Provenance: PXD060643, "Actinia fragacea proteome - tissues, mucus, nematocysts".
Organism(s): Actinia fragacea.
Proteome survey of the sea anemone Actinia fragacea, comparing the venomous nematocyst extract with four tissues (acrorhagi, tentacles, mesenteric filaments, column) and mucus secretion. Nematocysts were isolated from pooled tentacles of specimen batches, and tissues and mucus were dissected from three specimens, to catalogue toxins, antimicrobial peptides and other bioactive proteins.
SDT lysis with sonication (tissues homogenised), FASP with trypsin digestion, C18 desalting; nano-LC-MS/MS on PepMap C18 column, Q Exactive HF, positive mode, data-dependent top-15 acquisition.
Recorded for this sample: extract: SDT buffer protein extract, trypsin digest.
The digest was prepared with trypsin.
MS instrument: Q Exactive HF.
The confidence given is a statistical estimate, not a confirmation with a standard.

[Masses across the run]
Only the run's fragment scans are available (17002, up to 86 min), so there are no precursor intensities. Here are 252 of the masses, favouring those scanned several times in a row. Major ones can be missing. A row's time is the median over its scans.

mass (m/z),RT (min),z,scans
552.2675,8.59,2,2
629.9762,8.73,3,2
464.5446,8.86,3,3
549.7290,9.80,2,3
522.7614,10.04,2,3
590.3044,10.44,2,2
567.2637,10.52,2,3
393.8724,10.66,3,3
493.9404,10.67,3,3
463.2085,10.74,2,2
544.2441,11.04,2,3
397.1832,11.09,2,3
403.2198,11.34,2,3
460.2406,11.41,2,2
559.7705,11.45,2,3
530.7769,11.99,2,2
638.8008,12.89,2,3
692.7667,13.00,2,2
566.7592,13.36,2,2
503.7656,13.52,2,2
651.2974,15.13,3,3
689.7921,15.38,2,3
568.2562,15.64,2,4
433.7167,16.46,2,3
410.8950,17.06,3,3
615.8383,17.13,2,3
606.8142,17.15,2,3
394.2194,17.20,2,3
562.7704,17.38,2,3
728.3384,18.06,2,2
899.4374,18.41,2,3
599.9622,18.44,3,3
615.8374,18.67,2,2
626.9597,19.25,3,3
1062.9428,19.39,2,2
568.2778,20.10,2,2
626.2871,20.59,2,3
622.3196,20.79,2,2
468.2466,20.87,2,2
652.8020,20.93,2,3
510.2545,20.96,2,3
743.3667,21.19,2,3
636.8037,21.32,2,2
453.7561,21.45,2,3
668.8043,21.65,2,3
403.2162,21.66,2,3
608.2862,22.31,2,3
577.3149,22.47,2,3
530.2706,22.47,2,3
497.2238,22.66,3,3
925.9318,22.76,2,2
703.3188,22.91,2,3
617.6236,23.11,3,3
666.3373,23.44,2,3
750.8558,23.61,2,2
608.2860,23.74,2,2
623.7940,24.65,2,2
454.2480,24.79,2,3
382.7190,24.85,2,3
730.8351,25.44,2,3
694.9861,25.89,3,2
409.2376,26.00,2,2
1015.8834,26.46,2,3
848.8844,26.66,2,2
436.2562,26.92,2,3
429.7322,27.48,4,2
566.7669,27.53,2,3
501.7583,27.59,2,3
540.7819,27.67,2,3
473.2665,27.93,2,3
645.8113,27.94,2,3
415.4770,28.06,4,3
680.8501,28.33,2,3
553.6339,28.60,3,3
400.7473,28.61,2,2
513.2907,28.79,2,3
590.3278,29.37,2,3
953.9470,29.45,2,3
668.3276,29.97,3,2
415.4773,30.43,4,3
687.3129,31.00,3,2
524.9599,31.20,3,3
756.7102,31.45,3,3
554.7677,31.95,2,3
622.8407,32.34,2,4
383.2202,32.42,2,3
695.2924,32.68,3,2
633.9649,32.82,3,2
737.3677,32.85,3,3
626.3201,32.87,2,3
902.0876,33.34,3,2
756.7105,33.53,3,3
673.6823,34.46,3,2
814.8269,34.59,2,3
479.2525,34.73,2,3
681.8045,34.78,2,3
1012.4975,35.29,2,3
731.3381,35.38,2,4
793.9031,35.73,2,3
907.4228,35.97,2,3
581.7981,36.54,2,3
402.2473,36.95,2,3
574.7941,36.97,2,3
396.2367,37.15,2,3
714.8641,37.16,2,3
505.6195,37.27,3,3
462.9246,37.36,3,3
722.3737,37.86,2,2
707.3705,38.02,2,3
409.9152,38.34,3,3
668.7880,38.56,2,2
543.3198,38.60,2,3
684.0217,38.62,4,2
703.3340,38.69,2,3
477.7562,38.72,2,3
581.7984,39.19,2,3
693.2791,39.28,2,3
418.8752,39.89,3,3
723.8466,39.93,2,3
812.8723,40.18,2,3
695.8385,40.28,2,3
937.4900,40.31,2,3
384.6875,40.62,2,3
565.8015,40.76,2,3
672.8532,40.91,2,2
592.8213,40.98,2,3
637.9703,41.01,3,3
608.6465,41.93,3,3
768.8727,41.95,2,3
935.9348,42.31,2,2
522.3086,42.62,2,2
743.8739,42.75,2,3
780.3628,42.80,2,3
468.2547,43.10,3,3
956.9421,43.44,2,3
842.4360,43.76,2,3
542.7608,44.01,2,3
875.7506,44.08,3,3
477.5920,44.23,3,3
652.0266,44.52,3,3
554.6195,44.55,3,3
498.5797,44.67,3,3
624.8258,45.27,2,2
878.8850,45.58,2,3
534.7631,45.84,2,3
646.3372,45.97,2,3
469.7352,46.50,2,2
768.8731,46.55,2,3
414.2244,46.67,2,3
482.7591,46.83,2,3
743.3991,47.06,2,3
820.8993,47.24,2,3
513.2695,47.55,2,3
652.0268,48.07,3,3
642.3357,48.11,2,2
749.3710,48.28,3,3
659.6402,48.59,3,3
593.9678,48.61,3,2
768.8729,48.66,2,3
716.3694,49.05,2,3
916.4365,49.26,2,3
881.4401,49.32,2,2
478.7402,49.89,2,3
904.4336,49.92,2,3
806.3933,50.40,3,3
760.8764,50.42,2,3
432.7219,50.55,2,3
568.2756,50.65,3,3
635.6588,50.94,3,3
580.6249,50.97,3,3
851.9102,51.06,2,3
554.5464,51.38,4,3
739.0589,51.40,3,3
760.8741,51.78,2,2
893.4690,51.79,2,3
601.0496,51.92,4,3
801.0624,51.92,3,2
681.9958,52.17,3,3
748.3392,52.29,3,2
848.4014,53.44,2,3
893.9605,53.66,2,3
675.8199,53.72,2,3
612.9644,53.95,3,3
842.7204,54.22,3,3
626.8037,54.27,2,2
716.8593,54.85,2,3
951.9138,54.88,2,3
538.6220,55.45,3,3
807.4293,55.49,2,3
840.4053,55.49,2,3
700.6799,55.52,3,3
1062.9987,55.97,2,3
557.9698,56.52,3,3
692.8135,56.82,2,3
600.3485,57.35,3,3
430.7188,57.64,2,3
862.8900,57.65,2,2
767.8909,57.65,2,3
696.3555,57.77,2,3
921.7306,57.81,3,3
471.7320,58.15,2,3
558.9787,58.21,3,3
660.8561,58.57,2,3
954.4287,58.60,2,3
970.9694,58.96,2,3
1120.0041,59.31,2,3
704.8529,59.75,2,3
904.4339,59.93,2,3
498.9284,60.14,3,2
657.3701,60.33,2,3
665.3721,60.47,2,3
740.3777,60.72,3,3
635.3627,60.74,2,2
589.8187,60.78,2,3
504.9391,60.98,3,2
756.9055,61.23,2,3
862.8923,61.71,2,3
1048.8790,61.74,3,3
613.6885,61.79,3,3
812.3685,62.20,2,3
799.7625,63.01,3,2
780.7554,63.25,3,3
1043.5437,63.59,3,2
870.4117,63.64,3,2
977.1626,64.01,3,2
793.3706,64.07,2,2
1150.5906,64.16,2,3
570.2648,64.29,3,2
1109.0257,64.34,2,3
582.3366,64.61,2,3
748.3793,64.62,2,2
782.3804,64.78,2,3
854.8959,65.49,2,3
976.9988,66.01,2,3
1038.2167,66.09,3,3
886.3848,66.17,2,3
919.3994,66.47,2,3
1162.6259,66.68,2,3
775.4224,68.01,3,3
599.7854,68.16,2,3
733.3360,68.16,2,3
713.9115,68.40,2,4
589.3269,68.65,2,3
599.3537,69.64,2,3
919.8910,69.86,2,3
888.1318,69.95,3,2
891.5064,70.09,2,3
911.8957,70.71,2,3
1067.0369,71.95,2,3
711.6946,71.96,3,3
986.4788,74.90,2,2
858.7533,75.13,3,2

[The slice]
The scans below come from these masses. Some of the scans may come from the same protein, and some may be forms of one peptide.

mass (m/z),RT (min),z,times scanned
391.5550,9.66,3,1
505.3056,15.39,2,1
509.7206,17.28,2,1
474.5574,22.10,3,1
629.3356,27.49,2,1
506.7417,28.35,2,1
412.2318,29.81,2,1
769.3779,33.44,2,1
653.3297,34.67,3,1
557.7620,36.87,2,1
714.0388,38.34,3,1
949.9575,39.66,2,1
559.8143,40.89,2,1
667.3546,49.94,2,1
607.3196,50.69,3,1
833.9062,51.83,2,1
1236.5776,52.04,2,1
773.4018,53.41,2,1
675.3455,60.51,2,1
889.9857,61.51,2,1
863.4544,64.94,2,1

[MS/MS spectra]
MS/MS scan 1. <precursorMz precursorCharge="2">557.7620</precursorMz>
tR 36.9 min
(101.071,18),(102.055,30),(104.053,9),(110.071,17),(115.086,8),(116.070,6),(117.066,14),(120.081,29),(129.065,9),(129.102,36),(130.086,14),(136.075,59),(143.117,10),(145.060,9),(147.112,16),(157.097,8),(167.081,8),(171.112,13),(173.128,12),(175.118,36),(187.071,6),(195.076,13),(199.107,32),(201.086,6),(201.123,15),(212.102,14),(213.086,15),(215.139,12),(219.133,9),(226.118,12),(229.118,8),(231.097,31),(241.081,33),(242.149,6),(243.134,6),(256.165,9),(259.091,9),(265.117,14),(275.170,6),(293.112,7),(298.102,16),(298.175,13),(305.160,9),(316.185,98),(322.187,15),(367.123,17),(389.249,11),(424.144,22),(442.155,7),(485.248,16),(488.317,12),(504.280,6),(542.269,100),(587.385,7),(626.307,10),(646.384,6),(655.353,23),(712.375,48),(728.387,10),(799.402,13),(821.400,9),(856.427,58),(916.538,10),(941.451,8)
Best match: EEGSGLGYFR - near certain, 99%
Source protein: Protocadherin-like protein (LOC116305383, A0A6P8IZC5, Actinia tenebrosa)
Ion assignments: 102.055 is a1 | 117.066 is int. GS-CO | 120.081 is Imm-F | 136.075 is Imm-Y | 143.117 is int. GL-CO | 145.060 is int. GS | 171.112 is int. GL | 175.118 is y1 | 187.071 is int. EG | 231.097 is a2 | 241.081 is b2-H2O | 259.091 is b2 | 298.102 is b3-H2O | 305.160 is y2-NH3 | 322.187 is y2 | 442.155 is b5-H2O | 485.248 is y3 | 542.269 is y4 | 655.353 is y5 | 712.375 is y6 | 799.402 is y7 | 856.427 is y8

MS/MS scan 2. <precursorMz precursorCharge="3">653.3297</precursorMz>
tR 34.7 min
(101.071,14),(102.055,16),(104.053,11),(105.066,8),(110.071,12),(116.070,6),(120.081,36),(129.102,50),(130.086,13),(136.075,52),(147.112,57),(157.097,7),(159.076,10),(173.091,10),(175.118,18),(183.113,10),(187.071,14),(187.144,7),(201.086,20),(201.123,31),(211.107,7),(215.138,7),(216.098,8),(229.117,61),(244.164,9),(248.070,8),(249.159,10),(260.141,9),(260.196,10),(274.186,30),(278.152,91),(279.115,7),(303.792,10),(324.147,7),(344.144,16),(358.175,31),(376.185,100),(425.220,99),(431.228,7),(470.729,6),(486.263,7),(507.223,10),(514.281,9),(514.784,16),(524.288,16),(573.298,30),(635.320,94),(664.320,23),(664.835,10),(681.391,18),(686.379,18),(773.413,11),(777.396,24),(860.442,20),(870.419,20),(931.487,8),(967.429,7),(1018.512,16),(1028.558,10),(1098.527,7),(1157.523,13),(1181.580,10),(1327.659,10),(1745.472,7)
Best match: IHNGNQLYSASSLSPDVR - near certain, 99%
Source protein: Protocadherin-like protein (LOC116305383, A0A6P8IZC5, Actinia tenebrosa)
Ion assignments: 101.071 is Imm-Q | 110.071 is Imm-H | 136.075 is Imm-Y | 175.118 is y1 | 274.186 is y2 | 324.147 is b6-NH3++ | 470.729 is b8++ | 486.263 is y4 | 573.298 is y5 | 664.320 is b6 | 686.379 is y6 | 773.413 is y7 | 777.396 is b7 | 860.442 is y8 | 931.487 is y9 | 1018.512 is y10 | 1098.527 is b10 | 1181.580 is y11

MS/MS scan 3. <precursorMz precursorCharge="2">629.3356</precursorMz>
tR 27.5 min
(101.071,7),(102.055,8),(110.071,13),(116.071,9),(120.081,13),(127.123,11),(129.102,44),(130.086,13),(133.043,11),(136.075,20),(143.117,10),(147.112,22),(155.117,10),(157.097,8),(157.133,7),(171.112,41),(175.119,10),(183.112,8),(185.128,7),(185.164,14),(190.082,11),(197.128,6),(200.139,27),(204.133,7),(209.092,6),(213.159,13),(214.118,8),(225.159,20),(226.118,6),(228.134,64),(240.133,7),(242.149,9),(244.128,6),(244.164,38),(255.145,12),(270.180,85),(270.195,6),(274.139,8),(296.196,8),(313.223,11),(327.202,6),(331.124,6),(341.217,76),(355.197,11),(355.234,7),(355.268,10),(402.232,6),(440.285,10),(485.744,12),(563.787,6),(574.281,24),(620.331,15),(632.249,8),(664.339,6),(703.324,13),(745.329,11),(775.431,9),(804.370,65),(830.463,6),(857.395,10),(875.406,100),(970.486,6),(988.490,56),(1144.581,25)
Best match: IGVLATESNEPK - near certain, 99%
Source protein: Protocadherin-like protein (LOC116305383, A0A6P8IZC5, Actinia tenebrosa)
Ion assignments: 102.055 is Imm-E | 129.102 is y1-H2O | 130.086 is y1-NH3 | 143.117 is a2 | 147.112 is y1 | 157.097 is int. GV | 157.133 is int. LA-CO | 171.112 is b2 | 185.128 is int. LA | 185.164 is int. VL-CO | 213.159 is int. VL | 244.164 is y2 | 270.180 is b3 | 331.124 is int. ESN | 341.217 is int. GVLA | 355.197 is y3-H2O | 485.744 is y9-H2O++ | 563.787 is y11-H2O++ | 574.281 is y5 | 620.331 is precursor-H2O++ | 703.324 is y6 | 804.370 is y7 | 857.395 is y8-H2O | 875.406 is y8 | 970.486 is y9-H2O | 988.490 is y9 | 1144.581 is y11

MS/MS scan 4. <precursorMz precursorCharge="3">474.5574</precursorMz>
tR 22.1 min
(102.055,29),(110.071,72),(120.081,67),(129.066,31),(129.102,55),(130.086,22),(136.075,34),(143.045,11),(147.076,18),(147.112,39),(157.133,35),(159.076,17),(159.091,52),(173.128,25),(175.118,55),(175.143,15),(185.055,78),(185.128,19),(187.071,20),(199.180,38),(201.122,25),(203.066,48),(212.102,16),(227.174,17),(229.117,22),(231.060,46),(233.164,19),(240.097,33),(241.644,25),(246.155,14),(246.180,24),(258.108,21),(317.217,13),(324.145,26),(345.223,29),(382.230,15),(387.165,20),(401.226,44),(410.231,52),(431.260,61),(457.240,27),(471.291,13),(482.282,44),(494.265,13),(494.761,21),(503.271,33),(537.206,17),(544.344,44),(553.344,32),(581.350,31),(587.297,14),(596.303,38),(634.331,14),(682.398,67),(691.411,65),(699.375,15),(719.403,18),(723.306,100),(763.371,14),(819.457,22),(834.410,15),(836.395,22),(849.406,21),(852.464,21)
Best match: DDGEWHTVHVAR - near certain, 99%
Source protein: Protocadherin-like protein (LOC116305383, A0A6P8IZC5, Actinia tenebrosa)
Ion assignments: 102.055 is Imm-E | 110.071 is Imm-H | 159.091 is Imm-W | 175.118 is y1 | 203.066 is a2 | 231.060 is b2 | 241.644 is y4++ | 246.155 is y2 | 345.223 is y3 | 401.226 is y7-H2O++ | 410.231 is y7++ | 482.282 is y4 | 494.265 is y8-H2O++ | 494.761 is y8-NH3++ | 503.271 is y8++ | 581.350 is y5 | 587.297 is y10-H2O++ | 596.303 is y10++ | 682.398 is y6 | 819.457 is y7

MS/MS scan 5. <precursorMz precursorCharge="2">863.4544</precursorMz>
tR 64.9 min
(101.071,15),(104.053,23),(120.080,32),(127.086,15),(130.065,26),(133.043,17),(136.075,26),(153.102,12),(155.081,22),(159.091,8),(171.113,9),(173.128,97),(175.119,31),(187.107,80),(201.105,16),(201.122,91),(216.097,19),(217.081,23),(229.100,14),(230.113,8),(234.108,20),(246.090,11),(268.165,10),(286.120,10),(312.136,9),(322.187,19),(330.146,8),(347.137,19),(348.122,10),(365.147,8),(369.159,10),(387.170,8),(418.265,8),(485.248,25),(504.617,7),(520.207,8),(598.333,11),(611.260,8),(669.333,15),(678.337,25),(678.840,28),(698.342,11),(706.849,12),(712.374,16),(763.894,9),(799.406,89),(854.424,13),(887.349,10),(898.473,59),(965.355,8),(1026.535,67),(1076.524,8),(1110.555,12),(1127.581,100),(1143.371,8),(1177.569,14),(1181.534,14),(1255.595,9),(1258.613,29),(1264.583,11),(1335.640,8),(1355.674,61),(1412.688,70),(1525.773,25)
Best match: TVLGPMTQVSNIYFR - near certain, 99%
Source protein: Basic proline-rich protein-like (LOC116304569, A0A6P8IVP7, Actinia tenebrosa)
Ion assignments: 101.071 is Imm-Q | 104.053 is Imm-M | 120.080 is Imm-F | 127.086 is int. GP-CO | 136.075 is Imm-Y | 155.081 is int. GP | 171.113 is int. LG | 173.128 is a2 | 175.119 is y1 | 187.107 is int. VS | 201.105 is int. PM-CO | 201.122 is b2 | 229.100 is int. PM | 230.113 is int. TQ | 268.165 is int. LGP | 286.120 is int. GPM | 312.136 is int. PMT-H2O | 322.187 is y2 | 330.146 is int. PMT | 387.170 is int. GPMT | 485.248 is y3 | 598.333 is y4 | 669.333 is y11-H2O++ | 678.337 is y11++ | 678.840 is y11++ M+1 | 698.342 is y12-NH3++ | 706.849 is y12++ | 712.374 is y5 | 799.406 is y6 | 898.473 is y7 | 1026.535 is y8 | 1110.555 is b11-H2O | 1127.581 is y9 | 1258.613 is y10 | 1355.674 is y11 | 1412.688 is y12 | 1525.773 is y13

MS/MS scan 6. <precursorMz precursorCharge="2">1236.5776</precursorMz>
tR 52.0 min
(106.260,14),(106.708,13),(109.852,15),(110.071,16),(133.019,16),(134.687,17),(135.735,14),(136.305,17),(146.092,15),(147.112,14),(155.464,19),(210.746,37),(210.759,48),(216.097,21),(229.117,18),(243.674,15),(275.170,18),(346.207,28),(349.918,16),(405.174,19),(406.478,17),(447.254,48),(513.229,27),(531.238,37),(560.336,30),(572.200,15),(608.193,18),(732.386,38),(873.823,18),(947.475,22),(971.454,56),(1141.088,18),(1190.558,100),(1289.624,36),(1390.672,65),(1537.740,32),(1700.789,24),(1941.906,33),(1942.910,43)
Best match: LDSQSPGSYFTVNENTGDITAQK - near certain, 99%
Source protein: Protocadherin-like protein (LOC116305383, A0A6P8IZC5, Actinia tenebrosa)
Ion assignments: 147.112 is y1 | 216.097 is int. SQ | 229.117 is b2 | 275.170 is y2 | 346.207 is y3 | 405.174 is int. PGSY | 447.254 is y4 | 513.229 is b5-H2O | 531.238 is b5 | 560.336 is y5 | 732.386 is y7 | 947.475 is y9 | 971.454 is y18++ | 1190.558 is y11 | 1289.624 is y12 | 1390.672 is y13 | 1537.740 is y14 | 1700.789 is y15 | 1941.906 is y18 | 1942.910 is y18 M+1

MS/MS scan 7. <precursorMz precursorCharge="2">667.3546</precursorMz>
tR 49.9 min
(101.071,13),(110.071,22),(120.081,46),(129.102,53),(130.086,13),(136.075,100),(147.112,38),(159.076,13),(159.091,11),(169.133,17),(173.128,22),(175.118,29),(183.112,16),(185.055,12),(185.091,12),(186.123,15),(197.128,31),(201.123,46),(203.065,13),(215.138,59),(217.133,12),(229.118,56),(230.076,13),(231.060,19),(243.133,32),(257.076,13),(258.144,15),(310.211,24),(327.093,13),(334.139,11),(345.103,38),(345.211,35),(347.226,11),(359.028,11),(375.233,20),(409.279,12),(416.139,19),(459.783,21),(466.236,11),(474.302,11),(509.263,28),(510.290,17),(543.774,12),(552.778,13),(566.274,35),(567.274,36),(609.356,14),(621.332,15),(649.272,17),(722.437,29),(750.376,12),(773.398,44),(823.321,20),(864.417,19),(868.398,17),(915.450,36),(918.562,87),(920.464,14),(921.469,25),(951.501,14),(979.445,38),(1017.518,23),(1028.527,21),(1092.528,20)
Best match: DDGGAPVLVYTVK - near certain, 99%
Source protein: receptor protein-tyrosine kinase (LOC116300137, A0A6P8IBQ2, Actinia tenebrosa)
Ion assignments: 129.102 is y1-H2O | 130.086 is y1-NH3 | 136.075 is Imm-Y | 147.112 is y1 | 203.065 is a2 | 230.076 is int. DGG | 231.060 is b2 | 310.211 is int. PVL | 327.093 is b4-H2O | 345.103 is b4 | 347.226 is y3 | 409.279 is int. PVLV | 416.139 is b5 | 459.783 is y8++ | 510.290 is y4 | 609.356 is y5 | 722.437 is y6 | 918.562 is y8
Apparently also in the isolation window: ELLDNEM[Oxidation]VSLR (2+), giving 175.118 is y1 | 243.133 is b2 | 375.233 is y3 | 474.302 is y4 | 621.332 is y5 | 750.376 is y6 | 864.417 is y7 | 979.445 is y8 | 1092.528 is y9

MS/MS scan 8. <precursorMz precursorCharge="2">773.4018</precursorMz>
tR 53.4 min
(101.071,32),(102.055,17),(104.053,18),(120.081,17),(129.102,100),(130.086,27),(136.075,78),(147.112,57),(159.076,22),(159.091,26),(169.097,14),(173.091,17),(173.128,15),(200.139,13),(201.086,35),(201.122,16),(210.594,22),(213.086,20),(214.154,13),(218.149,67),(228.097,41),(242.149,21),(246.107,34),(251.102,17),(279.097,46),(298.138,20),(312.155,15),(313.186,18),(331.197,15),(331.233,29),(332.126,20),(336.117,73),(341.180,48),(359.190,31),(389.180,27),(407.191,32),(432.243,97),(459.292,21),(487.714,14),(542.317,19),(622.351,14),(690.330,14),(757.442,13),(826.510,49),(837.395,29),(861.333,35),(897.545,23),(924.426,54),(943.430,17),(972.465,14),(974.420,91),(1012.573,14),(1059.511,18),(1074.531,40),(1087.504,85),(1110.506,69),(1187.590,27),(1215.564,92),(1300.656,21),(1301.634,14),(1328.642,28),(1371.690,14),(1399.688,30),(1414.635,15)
Best match: none found

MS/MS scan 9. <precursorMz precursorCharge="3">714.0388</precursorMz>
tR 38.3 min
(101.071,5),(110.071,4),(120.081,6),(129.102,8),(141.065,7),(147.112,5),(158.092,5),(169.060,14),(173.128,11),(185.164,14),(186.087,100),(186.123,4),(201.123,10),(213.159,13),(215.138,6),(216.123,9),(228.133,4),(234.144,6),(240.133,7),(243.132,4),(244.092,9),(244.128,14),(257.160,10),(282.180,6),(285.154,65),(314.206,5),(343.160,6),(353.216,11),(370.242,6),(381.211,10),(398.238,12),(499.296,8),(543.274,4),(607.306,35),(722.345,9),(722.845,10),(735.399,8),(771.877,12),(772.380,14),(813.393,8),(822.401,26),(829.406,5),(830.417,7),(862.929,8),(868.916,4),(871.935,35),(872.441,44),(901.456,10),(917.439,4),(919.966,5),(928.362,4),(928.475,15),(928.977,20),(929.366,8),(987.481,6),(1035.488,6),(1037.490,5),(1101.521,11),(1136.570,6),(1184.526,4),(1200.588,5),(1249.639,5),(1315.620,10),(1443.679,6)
Best match: ANVIVTVQDVNDHKPEFSK - near certain, 99%
Source protein: Protocadherin-like protein (LOC116305383, A0A6P8IZC5, Actinia tenebrosa)
Ion assignments: 101.071 is Imm-Q | 110.071 is Imm-H | 120.081 is Imm-F | 129.102 is y1-H2O | 147.112 is y1 | 158.092 is a2 | 169.060 is b2-NH3 | 173.128 is int. VT-CO | 185.164 is int. VI-CO | 186.087 is b2 | 201.123 is int. VT | 213.159 is int. VI | 228.133 is int. VQ | 234.144 is y2 | 244.092 is int. QD | 257.160 is a3 | 285.154 is b3 | 314.206 is int. IVT | 343.160 is int. VQD | 370.242 is a4 | 381.211 is y3 | 398.238 is b4 | 607.306 is y5 | 722.345 is y12++ | 722.845 is y12++ M+1 | 735.399 is y6 | 771.877 is y13++ | 772.380 is y13++ M+1 | 813.393 is y14-H2O++ | 822.401 is y14++ | 862.929 is y15-H2O++ | 871.935 is y15++ | 872.441 is y15++ M+1 | 919.966 is y16-NH3++ | 928.475 is y16++ | 928.977 is y16++ M+1 | 987.481 is y8 | 1101.521 is y9 | 1200.588 is y10 | 1315.620 is y11 | 1443.679 is y12

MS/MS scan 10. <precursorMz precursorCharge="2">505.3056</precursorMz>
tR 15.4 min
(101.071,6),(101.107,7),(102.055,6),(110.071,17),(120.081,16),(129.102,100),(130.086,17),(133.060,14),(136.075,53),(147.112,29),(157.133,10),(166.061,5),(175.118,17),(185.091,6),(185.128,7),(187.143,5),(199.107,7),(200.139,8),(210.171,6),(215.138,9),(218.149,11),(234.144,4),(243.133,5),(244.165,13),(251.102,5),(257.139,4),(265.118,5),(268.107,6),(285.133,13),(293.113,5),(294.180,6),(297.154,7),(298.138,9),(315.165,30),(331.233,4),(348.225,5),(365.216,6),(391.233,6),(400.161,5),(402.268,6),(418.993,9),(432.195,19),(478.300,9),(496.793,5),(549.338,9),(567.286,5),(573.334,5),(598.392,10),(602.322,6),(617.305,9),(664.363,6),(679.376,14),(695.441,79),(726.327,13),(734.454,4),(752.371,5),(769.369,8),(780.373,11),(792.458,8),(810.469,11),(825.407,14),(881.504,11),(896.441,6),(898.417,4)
Best match: KADPPVALAK - near certain, 99%
Source protein: Protein disulfide-isomerase (LOC116299976, A0A6P8I7L6, Actinia tenebrosa)
Ion assignments: 101.107 is a1 | 129.102 is y1-H2O | 130.086 is y1-NH3 | 147.112 is y1 | 200.139 is b2 | 218.149 is y2 | 294.180 is int. PPV | 297.154 is b3-H2O | 298.138 is b3-NH3 | 315.165 is b3 | 331.233 is y3 | 348.225 is y7++ | 365.216 is int. PPVA | 402.268 is y4 | 478.300 is int. PPVAL | 496.793 is precursor-NH3++ | 549.338 is int. PPVALA | 598.392 is y6 | 679.376 is b7 | 695.441 is y7 | 792.458 is b8 | 810.469 is y8 | 881.504 is y9

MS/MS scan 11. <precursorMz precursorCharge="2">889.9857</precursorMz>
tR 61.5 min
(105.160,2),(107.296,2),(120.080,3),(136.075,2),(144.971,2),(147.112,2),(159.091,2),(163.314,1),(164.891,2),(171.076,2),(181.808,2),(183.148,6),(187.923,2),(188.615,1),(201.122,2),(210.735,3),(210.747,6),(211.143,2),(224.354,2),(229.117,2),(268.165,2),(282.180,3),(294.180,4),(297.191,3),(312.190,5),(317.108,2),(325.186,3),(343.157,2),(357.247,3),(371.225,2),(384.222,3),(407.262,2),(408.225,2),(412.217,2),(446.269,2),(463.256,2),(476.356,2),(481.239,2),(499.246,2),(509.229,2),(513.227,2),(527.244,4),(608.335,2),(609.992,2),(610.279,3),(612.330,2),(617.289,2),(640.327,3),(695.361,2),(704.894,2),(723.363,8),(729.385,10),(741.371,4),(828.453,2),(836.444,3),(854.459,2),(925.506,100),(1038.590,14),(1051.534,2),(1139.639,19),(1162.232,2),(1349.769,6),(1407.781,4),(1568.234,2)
Best match: IDSGGPITIPVGPETLGR - near certain, 99%
Source protein: ATP synthase subunit beta (LOC116305101, A0A6P8IV21, Actinia tenebrosa)
Ion assignments: 183.148 is int. PI-CO | 201.122 is a2 | 211.143 is int. PI | 229.117 is b2 | 268.165 is int. GPI | 294.180 is int. PIT-H2O | 312.190 is int. PIT | 317.108 is int. DSGG | 325.186 is int. GGPI | 446.269 is y4 | 463.256 is y9++ | 499.246 is a6 | 509.229 is b6-H2O | 527.244 is b6 | 612.330 is a7 | 640.327 is b7 | 723.363 is b8-H2O | 729.385 is y7 | 741.371 is b8 | 828.453 is y8 | 836.444 is b9-H2O | 854.459 is b9 | 925.506 is y9 | 1038.590 is y10 | 1139.639 is y11 | 1349.769 is y13

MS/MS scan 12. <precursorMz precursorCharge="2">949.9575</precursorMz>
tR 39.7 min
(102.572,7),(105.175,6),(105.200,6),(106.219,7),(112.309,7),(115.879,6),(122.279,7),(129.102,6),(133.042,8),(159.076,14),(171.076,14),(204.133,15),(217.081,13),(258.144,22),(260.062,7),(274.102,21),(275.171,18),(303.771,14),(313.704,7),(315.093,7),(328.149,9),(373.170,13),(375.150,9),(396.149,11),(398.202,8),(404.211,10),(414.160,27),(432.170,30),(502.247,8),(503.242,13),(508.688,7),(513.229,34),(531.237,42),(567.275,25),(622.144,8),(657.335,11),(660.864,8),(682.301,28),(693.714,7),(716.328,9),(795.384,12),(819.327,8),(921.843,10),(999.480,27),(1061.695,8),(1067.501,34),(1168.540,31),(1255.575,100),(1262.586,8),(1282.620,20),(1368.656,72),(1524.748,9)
Best match: SADTGVISTGSQIDYEAGK - very likely, 90%
Source protein: Protocadherin-like protein (LOC116305383, A0A6P8IZC5, Actinia tenebrosa)
Ion assignments: 129.102 is y1-H2O | 159.076 is b2 | 204.133 is y2 | 217.081 is int. DT | 258.144 is y3-NH3 | 274.102 is b3 | 275.171 is y3 | 373.170 is int. DTGV | 375.150 is b4 | 404.211 is y4 | 414.160 is b5-H2O | 432.170 is b5 | 503.242 is a6 | 513.229 is b6-H2O | 531.237 is b6 | 567.275 is y5 | 682.301 is y6 | 795.384 is y7 | 1067.501 is y10 | 1168.540 is y11 | 1255.575 is y12 | 1368.656 is y13 | 1524.748 is y15

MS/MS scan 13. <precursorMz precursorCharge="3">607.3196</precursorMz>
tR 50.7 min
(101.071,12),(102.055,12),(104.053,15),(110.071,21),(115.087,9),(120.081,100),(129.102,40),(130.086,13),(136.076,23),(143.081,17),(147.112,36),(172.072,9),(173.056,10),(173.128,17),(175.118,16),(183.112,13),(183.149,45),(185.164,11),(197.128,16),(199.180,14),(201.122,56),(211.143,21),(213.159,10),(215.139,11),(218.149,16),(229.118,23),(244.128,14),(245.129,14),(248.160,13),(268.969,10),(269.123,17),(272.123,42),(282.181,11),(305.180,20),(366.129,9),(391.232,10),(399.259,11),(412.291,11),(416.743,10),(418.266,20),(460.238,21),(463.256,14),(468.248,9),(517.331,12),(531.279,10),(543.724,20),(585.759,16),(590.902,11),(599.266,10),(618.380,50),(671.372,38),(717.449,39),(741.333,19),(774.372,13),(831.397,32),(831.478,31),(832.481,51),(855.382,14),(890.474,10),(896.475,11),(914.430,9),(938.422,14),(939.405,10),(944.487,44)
Best match: VPEQSAENTFVTVISAK - near certain, 99%
Source protein: Protocadherin-like protein (LOC116305383, A0A6P8IZC5, Actinia tenebrosa)
Ion assignments: 101.071 is Imm-Q | 102.055 is Imm-E | 120.081 is Imm-F | 129.102 is y1-H2O | 130.086 is y1-NH3 | 147.112 is y1 | 197.128 is b2 | 201.122 is y2-NH3 | 218.149 is y2 | 305.180 is y3 | 418.266 is y4 | 517.331 is y5 | 618.380 is y6 | 717.449 is y7 | 741.333 is b7 | 855.382 is b8 | 938.422 is b9-H2O | 939.405 is b9-NH3

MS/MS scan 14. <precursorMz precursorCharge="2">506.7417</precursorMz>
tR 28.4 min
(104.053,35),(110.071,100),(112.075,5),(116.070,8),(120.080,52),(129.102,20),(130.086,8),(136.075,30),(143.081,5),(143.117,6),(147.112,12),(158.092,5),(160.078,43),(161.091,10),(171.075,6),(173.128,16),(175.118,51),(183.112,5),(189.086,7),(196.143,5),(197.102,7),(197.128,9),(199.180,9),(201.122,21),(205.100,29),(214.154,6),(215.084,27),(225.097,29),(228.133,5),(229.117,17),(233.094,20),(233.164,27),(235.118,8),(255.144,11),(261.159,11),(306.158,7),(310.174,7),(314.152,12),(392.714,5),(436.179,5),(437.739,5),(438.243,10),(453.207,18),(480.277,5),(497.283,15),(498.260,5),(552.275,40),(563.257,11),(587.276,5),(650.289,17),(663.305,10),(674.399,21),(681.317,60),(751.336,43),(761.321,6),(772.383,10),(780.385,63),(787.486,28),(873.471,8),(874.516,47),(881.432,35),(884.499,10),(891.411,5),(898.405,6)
Best match: MTVEVYDR - near certain, 99%
Source protein: Protocadherin-like protein (LOC116305383, A0A6P8IZC5, Actinia tenebrosa)
Ion assignments: 104.053 is Imm-M | 136.075 is Imm-Y | 158.092 is y1-NH3 | 175.118 is y1 | 205.100 is a2 | 215.084 is b2-H2O | 233.094 is b2 | 314.152 is b3-H2O | 436.179 is y3-NH3 | 453.207 is y3 | 552.275 is y4 | 663.305 is y5-H2O | 681.317 is y5 | 780.385 is y6 | 881.432 is y7

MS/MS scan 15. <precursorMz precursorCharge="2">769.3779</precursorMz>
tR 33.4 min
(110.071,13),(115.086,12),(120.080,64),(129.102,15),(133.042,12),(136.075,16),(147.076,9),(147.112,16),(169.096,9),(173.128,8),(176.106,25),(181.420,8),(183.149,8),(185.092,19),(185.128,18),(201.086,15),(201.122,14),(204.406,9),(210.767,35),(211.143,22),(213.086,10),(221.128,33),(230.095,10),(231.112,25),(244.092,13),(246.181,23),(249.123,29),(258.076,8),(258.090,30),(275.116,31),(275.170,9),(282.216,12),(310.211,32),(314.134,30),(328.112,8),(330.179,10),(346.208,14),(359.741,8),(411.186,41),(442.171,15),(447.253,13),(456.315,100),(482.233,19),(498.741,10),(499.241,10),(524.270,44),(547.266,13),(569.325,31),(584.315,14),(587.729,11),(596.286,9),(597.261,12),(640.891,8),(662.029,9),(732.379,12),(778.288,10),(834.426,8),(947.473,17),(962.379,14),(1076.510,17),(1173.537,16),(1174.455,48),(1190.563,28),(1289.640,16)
Compared with scan 6, the neutral mass is about 934.40 Da lighter. The peaks in common include that scan's y1, y2, y3, y4, y7, y9, y11 and y12.
Best match: FTVNENTGDITAQK - near certain, 99%
Source protein: Protocadherin-like protein (LOC116305383, A0A6P8IZC5, Actinia tenebrosa)
Ion assignments: 120.080 is Imm-F | 129.102 is y1-H2O | 147.112 is y1 | 221.128 is a2 | 231.112 is b2-H2O | 249.123 is b2 | 275.170 is y2 | 330.179 is b3-H2O | 346.208 is y3 | 447.253 is y4 | 732.379 is y7 | 947.473 is y9 | 1076.510 is y10 | 1173.537 is y11-NH3 | 1190.563 is y11 | 1289.640 is y12

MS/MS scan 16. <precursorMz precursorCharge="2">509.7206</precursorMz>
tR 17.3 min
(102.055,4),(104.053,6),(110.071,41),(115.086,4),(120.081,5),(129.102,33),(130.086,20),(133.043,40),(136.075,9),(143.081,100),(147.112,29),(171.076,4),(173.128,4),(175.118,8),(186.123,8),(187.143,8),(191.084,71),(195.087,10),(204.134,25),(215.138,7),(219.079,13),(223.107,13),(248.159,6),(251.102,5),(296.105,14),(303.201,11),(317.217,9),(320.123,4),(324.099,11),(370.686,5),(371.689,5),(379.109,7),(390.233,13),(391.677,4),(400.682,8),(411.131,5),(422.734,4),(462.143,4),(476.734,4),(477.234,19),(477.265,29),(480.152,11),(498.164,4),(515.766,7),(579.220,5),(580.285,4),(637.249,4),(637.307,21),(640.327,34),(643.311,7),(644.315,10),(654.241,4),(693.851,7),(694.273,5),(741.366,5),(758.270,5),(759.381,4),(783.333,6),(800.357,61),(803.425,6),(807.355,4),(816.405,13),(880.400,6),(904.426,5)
Best match: SMC[Carbamidomethyl]YSSVGK - near certain, 99%
Source protein: Metalloendopeptidase (LOC116305783, A0A6P8J1E2, Actinia tenebrosa)
Ion assignments: 104.053 is Imm-M | 129.102 is y1-H2O | 130.086 is y1-NH3 | 133.043 is Imm-C(cam) | 136.075 is Imm-Y | 147.112 is y1 | 186.123 is y2-H2O | 191.084 is a2 | 204.134 is y2 | 219.079 is b2 | 303.201 is y3 | 379.109 is b3 | 390.233 is y4 | 391.677 is y7-H2O++ | 400.682 is y7++ | 411.131 is int. C[Carbamidomethyl]YS | 477.265 is y5 | 498.164 is int. C[Carbamidomethyl]YSS | 640.327 is y6 | 783.333 is y7-NH3 | 800.357 is y7

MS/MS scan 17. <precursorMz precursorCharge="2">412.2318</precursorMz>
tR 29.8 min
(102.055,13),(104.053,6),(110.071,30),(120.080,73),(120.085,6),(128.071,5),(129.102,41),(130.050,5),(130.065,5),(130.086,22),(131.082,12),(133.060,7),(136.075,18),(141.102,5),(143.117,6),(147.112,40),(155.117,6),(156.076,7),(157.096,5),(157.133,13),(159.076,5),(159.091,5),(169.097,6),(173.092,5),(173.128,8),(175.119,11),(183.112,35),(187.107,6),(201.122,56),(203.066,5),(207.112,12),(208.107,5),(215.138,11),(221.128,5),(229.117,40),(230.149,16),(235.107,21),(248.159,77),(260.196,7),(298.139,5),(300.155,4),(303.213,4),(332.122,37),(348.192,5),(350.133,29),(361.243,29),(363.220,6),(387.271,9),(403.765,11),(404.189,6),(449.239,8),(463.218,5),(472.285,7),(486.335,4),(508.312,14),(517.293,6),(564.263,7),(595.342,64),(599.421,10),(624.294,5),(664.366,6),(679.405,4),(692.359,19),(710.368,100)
Best match: LDSFITK - near certain, 99%
Source protein: Protocadherin-like protein (LOC116305383, A0A6P8IZC5, Actinia tenebrosa)
Ion assignments: 120.080 is Imm-F | 129.102 is y1-H2O | 130.086 is y1-NH3 | 147.112 is y1 | 201.122 is a2 | 203.066 is int. DS | 207.112 is int. SF-CO | 215.138 is int. IT | 229.117 is b2 | 230.149 is y2-H2O | 235.107 is int. SF | 248.159 is y2 | 298.139 is b3-H2O | 332.122 is int. DSF-H2O | 348.192 is int. SFI | 350.133 is int. DSF | 361.243 is y3 | 449.239 is int. SFIT | 463.218 is b4 | 508.312 is y4 | 595.342 is y5 | 692.359 is y6-H2O | 710.368 is y6

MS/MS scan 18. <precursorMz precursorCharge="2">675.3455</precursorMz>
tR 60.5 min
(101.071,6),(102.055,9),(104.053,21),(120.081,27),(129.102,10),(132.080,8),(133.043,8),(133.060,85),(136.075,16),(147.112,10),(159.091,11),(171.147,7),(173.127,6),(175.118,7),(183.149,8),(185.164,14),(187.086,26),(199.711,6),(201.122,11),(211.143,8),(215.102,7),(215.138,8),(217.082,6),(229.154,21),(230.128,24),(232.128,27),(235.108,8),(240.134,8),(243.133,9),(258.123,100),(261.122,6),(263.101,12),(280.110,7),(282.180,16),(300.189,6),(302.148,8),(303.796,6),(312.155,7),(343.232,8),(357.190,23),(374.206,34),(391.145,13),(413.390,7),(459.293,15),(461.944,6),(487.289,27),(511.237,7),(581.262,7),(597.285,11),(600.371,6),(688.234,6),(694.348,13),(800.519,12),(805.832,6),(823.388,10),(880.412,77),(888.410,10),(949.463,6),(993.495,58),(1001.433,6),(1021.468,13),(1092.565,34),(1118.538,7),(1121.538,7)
Best match: AWVLGEIENYR - near certain, 99%
Source protein: Metalloendopeptidase (LOC116305783, A0A6P8J1E2, Actinia tenebrosa)
Ion assignments: 102.055 is Imm-E | 136.075 is Imm-Y | 159.091 is Imm-W | 175.118 is y1 | 230.128 is a2 | 258.123 is b2 | 357.190 is b3 | 581.262 is y4 | 694.348 is y5 | 823.388 is y6 | 880.412 is y7 | 993.495 is y8 | 1092.565 is y9

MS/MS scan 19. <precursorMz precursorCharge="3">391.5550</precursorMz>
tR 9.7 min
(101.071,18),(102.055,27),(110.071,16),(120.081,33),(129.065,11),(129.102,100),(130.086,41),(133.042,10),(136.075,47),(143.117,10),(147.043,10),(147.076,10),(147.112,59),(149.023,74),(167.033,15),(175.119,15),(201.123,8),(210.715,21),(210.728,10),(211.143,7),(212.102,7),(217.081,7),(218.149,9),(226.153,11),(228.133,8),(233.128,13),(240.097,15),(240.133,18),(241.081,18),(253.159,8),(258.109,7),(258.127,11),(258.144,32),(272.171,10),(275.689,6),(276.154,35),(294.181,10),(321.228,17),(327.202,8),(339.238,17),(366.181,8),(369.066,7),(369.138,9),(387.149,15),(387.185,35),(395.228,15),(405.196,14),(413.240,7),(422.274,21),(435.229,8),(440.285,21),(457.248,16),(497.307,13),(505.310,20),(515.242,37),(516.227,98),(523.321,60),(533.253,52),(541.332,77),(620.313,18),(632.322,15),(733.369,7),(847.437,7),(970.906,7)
Best match: KPLTTVQEEK - near certain, 99%
Source protein: Protocadherin-like protein (LOC116305383, A0A6P8IZC5, Actinia tenebrosa)
Ion assignments: 101.071 is Imm-Q | 102.055 is Imm-E | 129.102 is y1-H2O | 130.086 is y1-NH3 | 147.112 is y1 | 201.123 is int. TV | 211.143 is int. PL | 226.153 is b2 | 228.133 is int. VQ | 240.097 is int. QE-H2O | 258.109 is int. QE | 258.127 is y4-H2O++ | 258.144 is y2-H2O | 276.154 is y2 | 321.228 is b3-H2O | 339.238 is b3 | 369.138 is int. QEE-H2O | 387.149 is int. QEE | 387.185 is y3-H2O | 405.196 is y3 | 413.240 is int. PLTT | 422.274 is b4-H2O | 440.285 is b4 | 515.242 is y4-H2O | 516.227 is y4-NH3 | 523.321 is b5-H2O | 533.253 is y4 | 541.332 is b5 | 632.322 is y5 | 733.369 is y6

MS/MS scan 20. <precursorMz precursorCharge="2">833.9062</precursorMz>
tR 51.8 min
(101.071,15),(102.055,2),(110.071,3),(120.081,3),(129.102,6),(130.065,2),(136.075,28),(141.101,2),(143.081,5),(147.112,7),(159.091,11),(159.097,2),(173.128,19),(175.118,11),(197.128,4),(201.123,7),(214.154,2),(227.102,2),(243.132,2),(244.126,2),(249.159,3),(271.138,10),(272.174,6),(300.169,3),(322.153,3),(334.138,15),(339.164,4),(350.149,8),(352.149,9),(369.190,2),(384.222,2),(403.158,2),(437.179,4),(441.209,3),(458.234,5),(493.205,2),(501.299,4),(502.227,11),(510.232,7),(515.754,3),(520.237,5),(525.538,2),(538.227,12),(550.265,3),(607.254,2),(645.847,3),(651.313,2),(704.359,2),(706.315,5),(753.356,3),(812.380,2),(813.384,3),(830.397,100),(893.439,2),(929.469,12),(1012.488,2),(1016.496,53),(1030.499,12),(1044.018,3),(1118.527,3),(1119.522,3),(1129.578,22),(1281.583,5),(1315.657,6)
Best match: TSYWISVPSSTPADR - near certain, 99%
Source protein: Protocadherin-like protein (LOC116305383, A0A6P8IZC5, Actinia tenebrosa)
Ion assignments: 136.075 is Imm-Y | 159.091 is Imm-W | 173.128 is int. IS-CO | 175.118 is y1 | 197.128 is int. VP | 201.123 is int. IS | 272.174 is int. WI-CO | 300.169 is int. WI | 322.153 is int. YW-CO | 334.138 is b3-H2O | 350.149 is int. YW | 352.149 is b3 | 437.179 is int. SYW | 441.209 is y4-NH3 | 458.234 is y4 | 510.232 is a4 | 538.227 is b4 | 550.265 is int. SYWI | 651.313 is b5 | 812.380 is y8-H2O | 830.397 is y8 | 929.469 is y9 | 1016.496 is y10 | 1129.578 is y11 | 1315.657 is y12

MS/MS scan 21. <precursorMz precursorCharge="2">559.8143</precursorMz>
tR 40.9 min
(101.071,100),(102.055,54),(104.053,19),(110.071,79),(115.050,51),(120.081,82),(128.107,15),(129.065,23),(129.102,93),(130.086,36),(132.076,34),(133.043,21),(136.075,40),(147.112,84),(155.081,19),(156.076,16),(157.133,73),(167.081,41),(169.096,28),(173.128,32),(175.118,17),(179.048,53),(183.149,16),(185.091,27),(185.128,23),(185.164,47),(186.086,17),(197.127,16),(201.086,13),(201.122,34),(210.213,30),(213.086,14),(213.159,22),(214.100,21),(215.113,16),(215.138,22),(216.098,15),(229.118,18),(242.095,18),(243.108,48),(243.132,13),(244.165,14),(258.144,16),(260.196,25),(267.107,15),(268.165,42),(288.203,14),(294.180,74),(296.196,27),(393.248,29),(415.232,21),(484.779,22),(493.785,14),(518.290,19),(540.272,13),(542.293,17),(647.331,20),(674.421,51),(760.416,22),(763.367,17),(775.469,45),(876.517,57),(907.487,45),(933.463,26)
Best match: GGQTTLPAVFK - near certain, 99%
Source protein: 60S ribosomal protein L4-like (LOC116300912, A0A6P8IGA8, Actinia tenebrosa)
Ion assignments: 101.071 is Imm-Q | 115.050 is b2 | 120.081 is Imm-F | 129.102 is y1-H2O | 130.086 is y1-NH3 | 147.112 is y1 | 215.113 is a3 | 243.108 is b3 | 268.165 is int. PAV | 294.180 is y2 | 393.248 is y3 | 415.232 is int. PAVF | 493.785 is y9-H2O++ | 540.272 is b6-H2O | 674.421 is y6 | 775.469 is y7 | 876.517 is y8

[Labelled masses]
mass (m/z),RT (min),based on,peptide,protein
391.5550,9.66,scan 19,KPLTTVQEEK,Protocadherin-like protein (A0A6P8IZC5)
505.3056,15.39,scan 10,KADPPVALAK,Protein disulfide-isomerase (A0A6P8I7L6)
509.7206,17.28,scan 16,SMC[Carbamidomethyl]YSSVGK,Metalloendopeptidase (A0A6P8J1E2)
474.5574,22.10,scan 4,DDGEWHTVHVAR,Protocadherin-like protein (A0A6P8IZC5)
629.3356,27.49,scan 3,IGVLATESNEPK,Protocadherin-like protein (A0A6P8IZC5)
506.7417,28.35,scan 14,MTVEVYDR,Protocadherin-like protein (A0A6P8IZC5)
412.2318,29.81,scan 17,LDSFITK,Protocadherin-like protein (A0A6P8IZC5)
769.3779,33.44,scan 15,FTVNENTGDITAQK,Protocadherin-like protein (A0A6P8IZC5)
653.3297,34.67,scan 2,IHNGNQLYSASSLSPDVR,Protocadherin-like protein (A0A6P8IZC5)
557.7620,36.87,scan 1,EEGSGLGYFR,Protocadherin-like protein (A0A6P8IZC5)
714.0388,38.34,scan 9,ANVIVTVQDVNDHKPEFSK,Protocadherin-like protein (A0A6P8IZC5)
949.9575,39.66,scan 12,SADTGVISTGSQIDYEAGK,Protocadherin-like protein (A0A6P8IZC5)
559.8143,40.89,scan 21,GGQTTLPAVFK,60S ribosomal protein L4-like (A0A6P8IGA8)
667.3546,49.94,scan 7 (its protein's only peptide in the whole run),DDGGAPVLVYTVK,receptor protein-tyrosine kinase (A0A6P8IBQ2) (rests on one peptide)
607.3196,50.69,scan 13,VPEQSAENTFVTVISAK,Protocadherin-like protein (A0A6P8IZC5)
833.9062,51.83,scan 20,TSYWISVPSSTPADR,Protocadherin-like protein (A0A6P8IZC5)
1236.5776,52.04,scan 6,LDSQSPGSYFTVNENTGDITAQK,Protocadherin-like protein (A0A6P8IZC5)
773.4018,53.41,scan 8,unlabelled,-
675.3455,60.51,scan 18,AWVLGEIENYR,Metalloendopeptidase (A0A6P8J1E2)
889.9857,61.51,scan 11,IDSGGPITIPVGPETLGR,ATP synthase subunit beta (A0A6P8IV21)
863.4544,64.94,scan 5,TVLGPMTQVSNIYFR,Basic proline-rich protein-like (A0A6P8IVP7)

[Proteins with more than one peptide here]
- Scans 1, 2, 3, 4, 6, 9, 12, 13, 14, 15, 17, 19 and 20: 13 peptides of Protocadherin-like protein (LOC116305383, A0A6P8IZC5, Actinia tenebrosa). These scans cover residues 508-517, 582-598, 838-844, 864-897, 930-947, 1461-1470, 2497-2515, 3043-3050, 3264-3275, 3334-3356 and 3688-3699 of its 4373 residues.
- Scans 16 and 18: 2 peptides of Metalloendopeptidase (LOC116305783, A0A6P8J1E2, Actinia tenebrosa). These scans cover residues 95-105 and 260-268 of its 404 residues.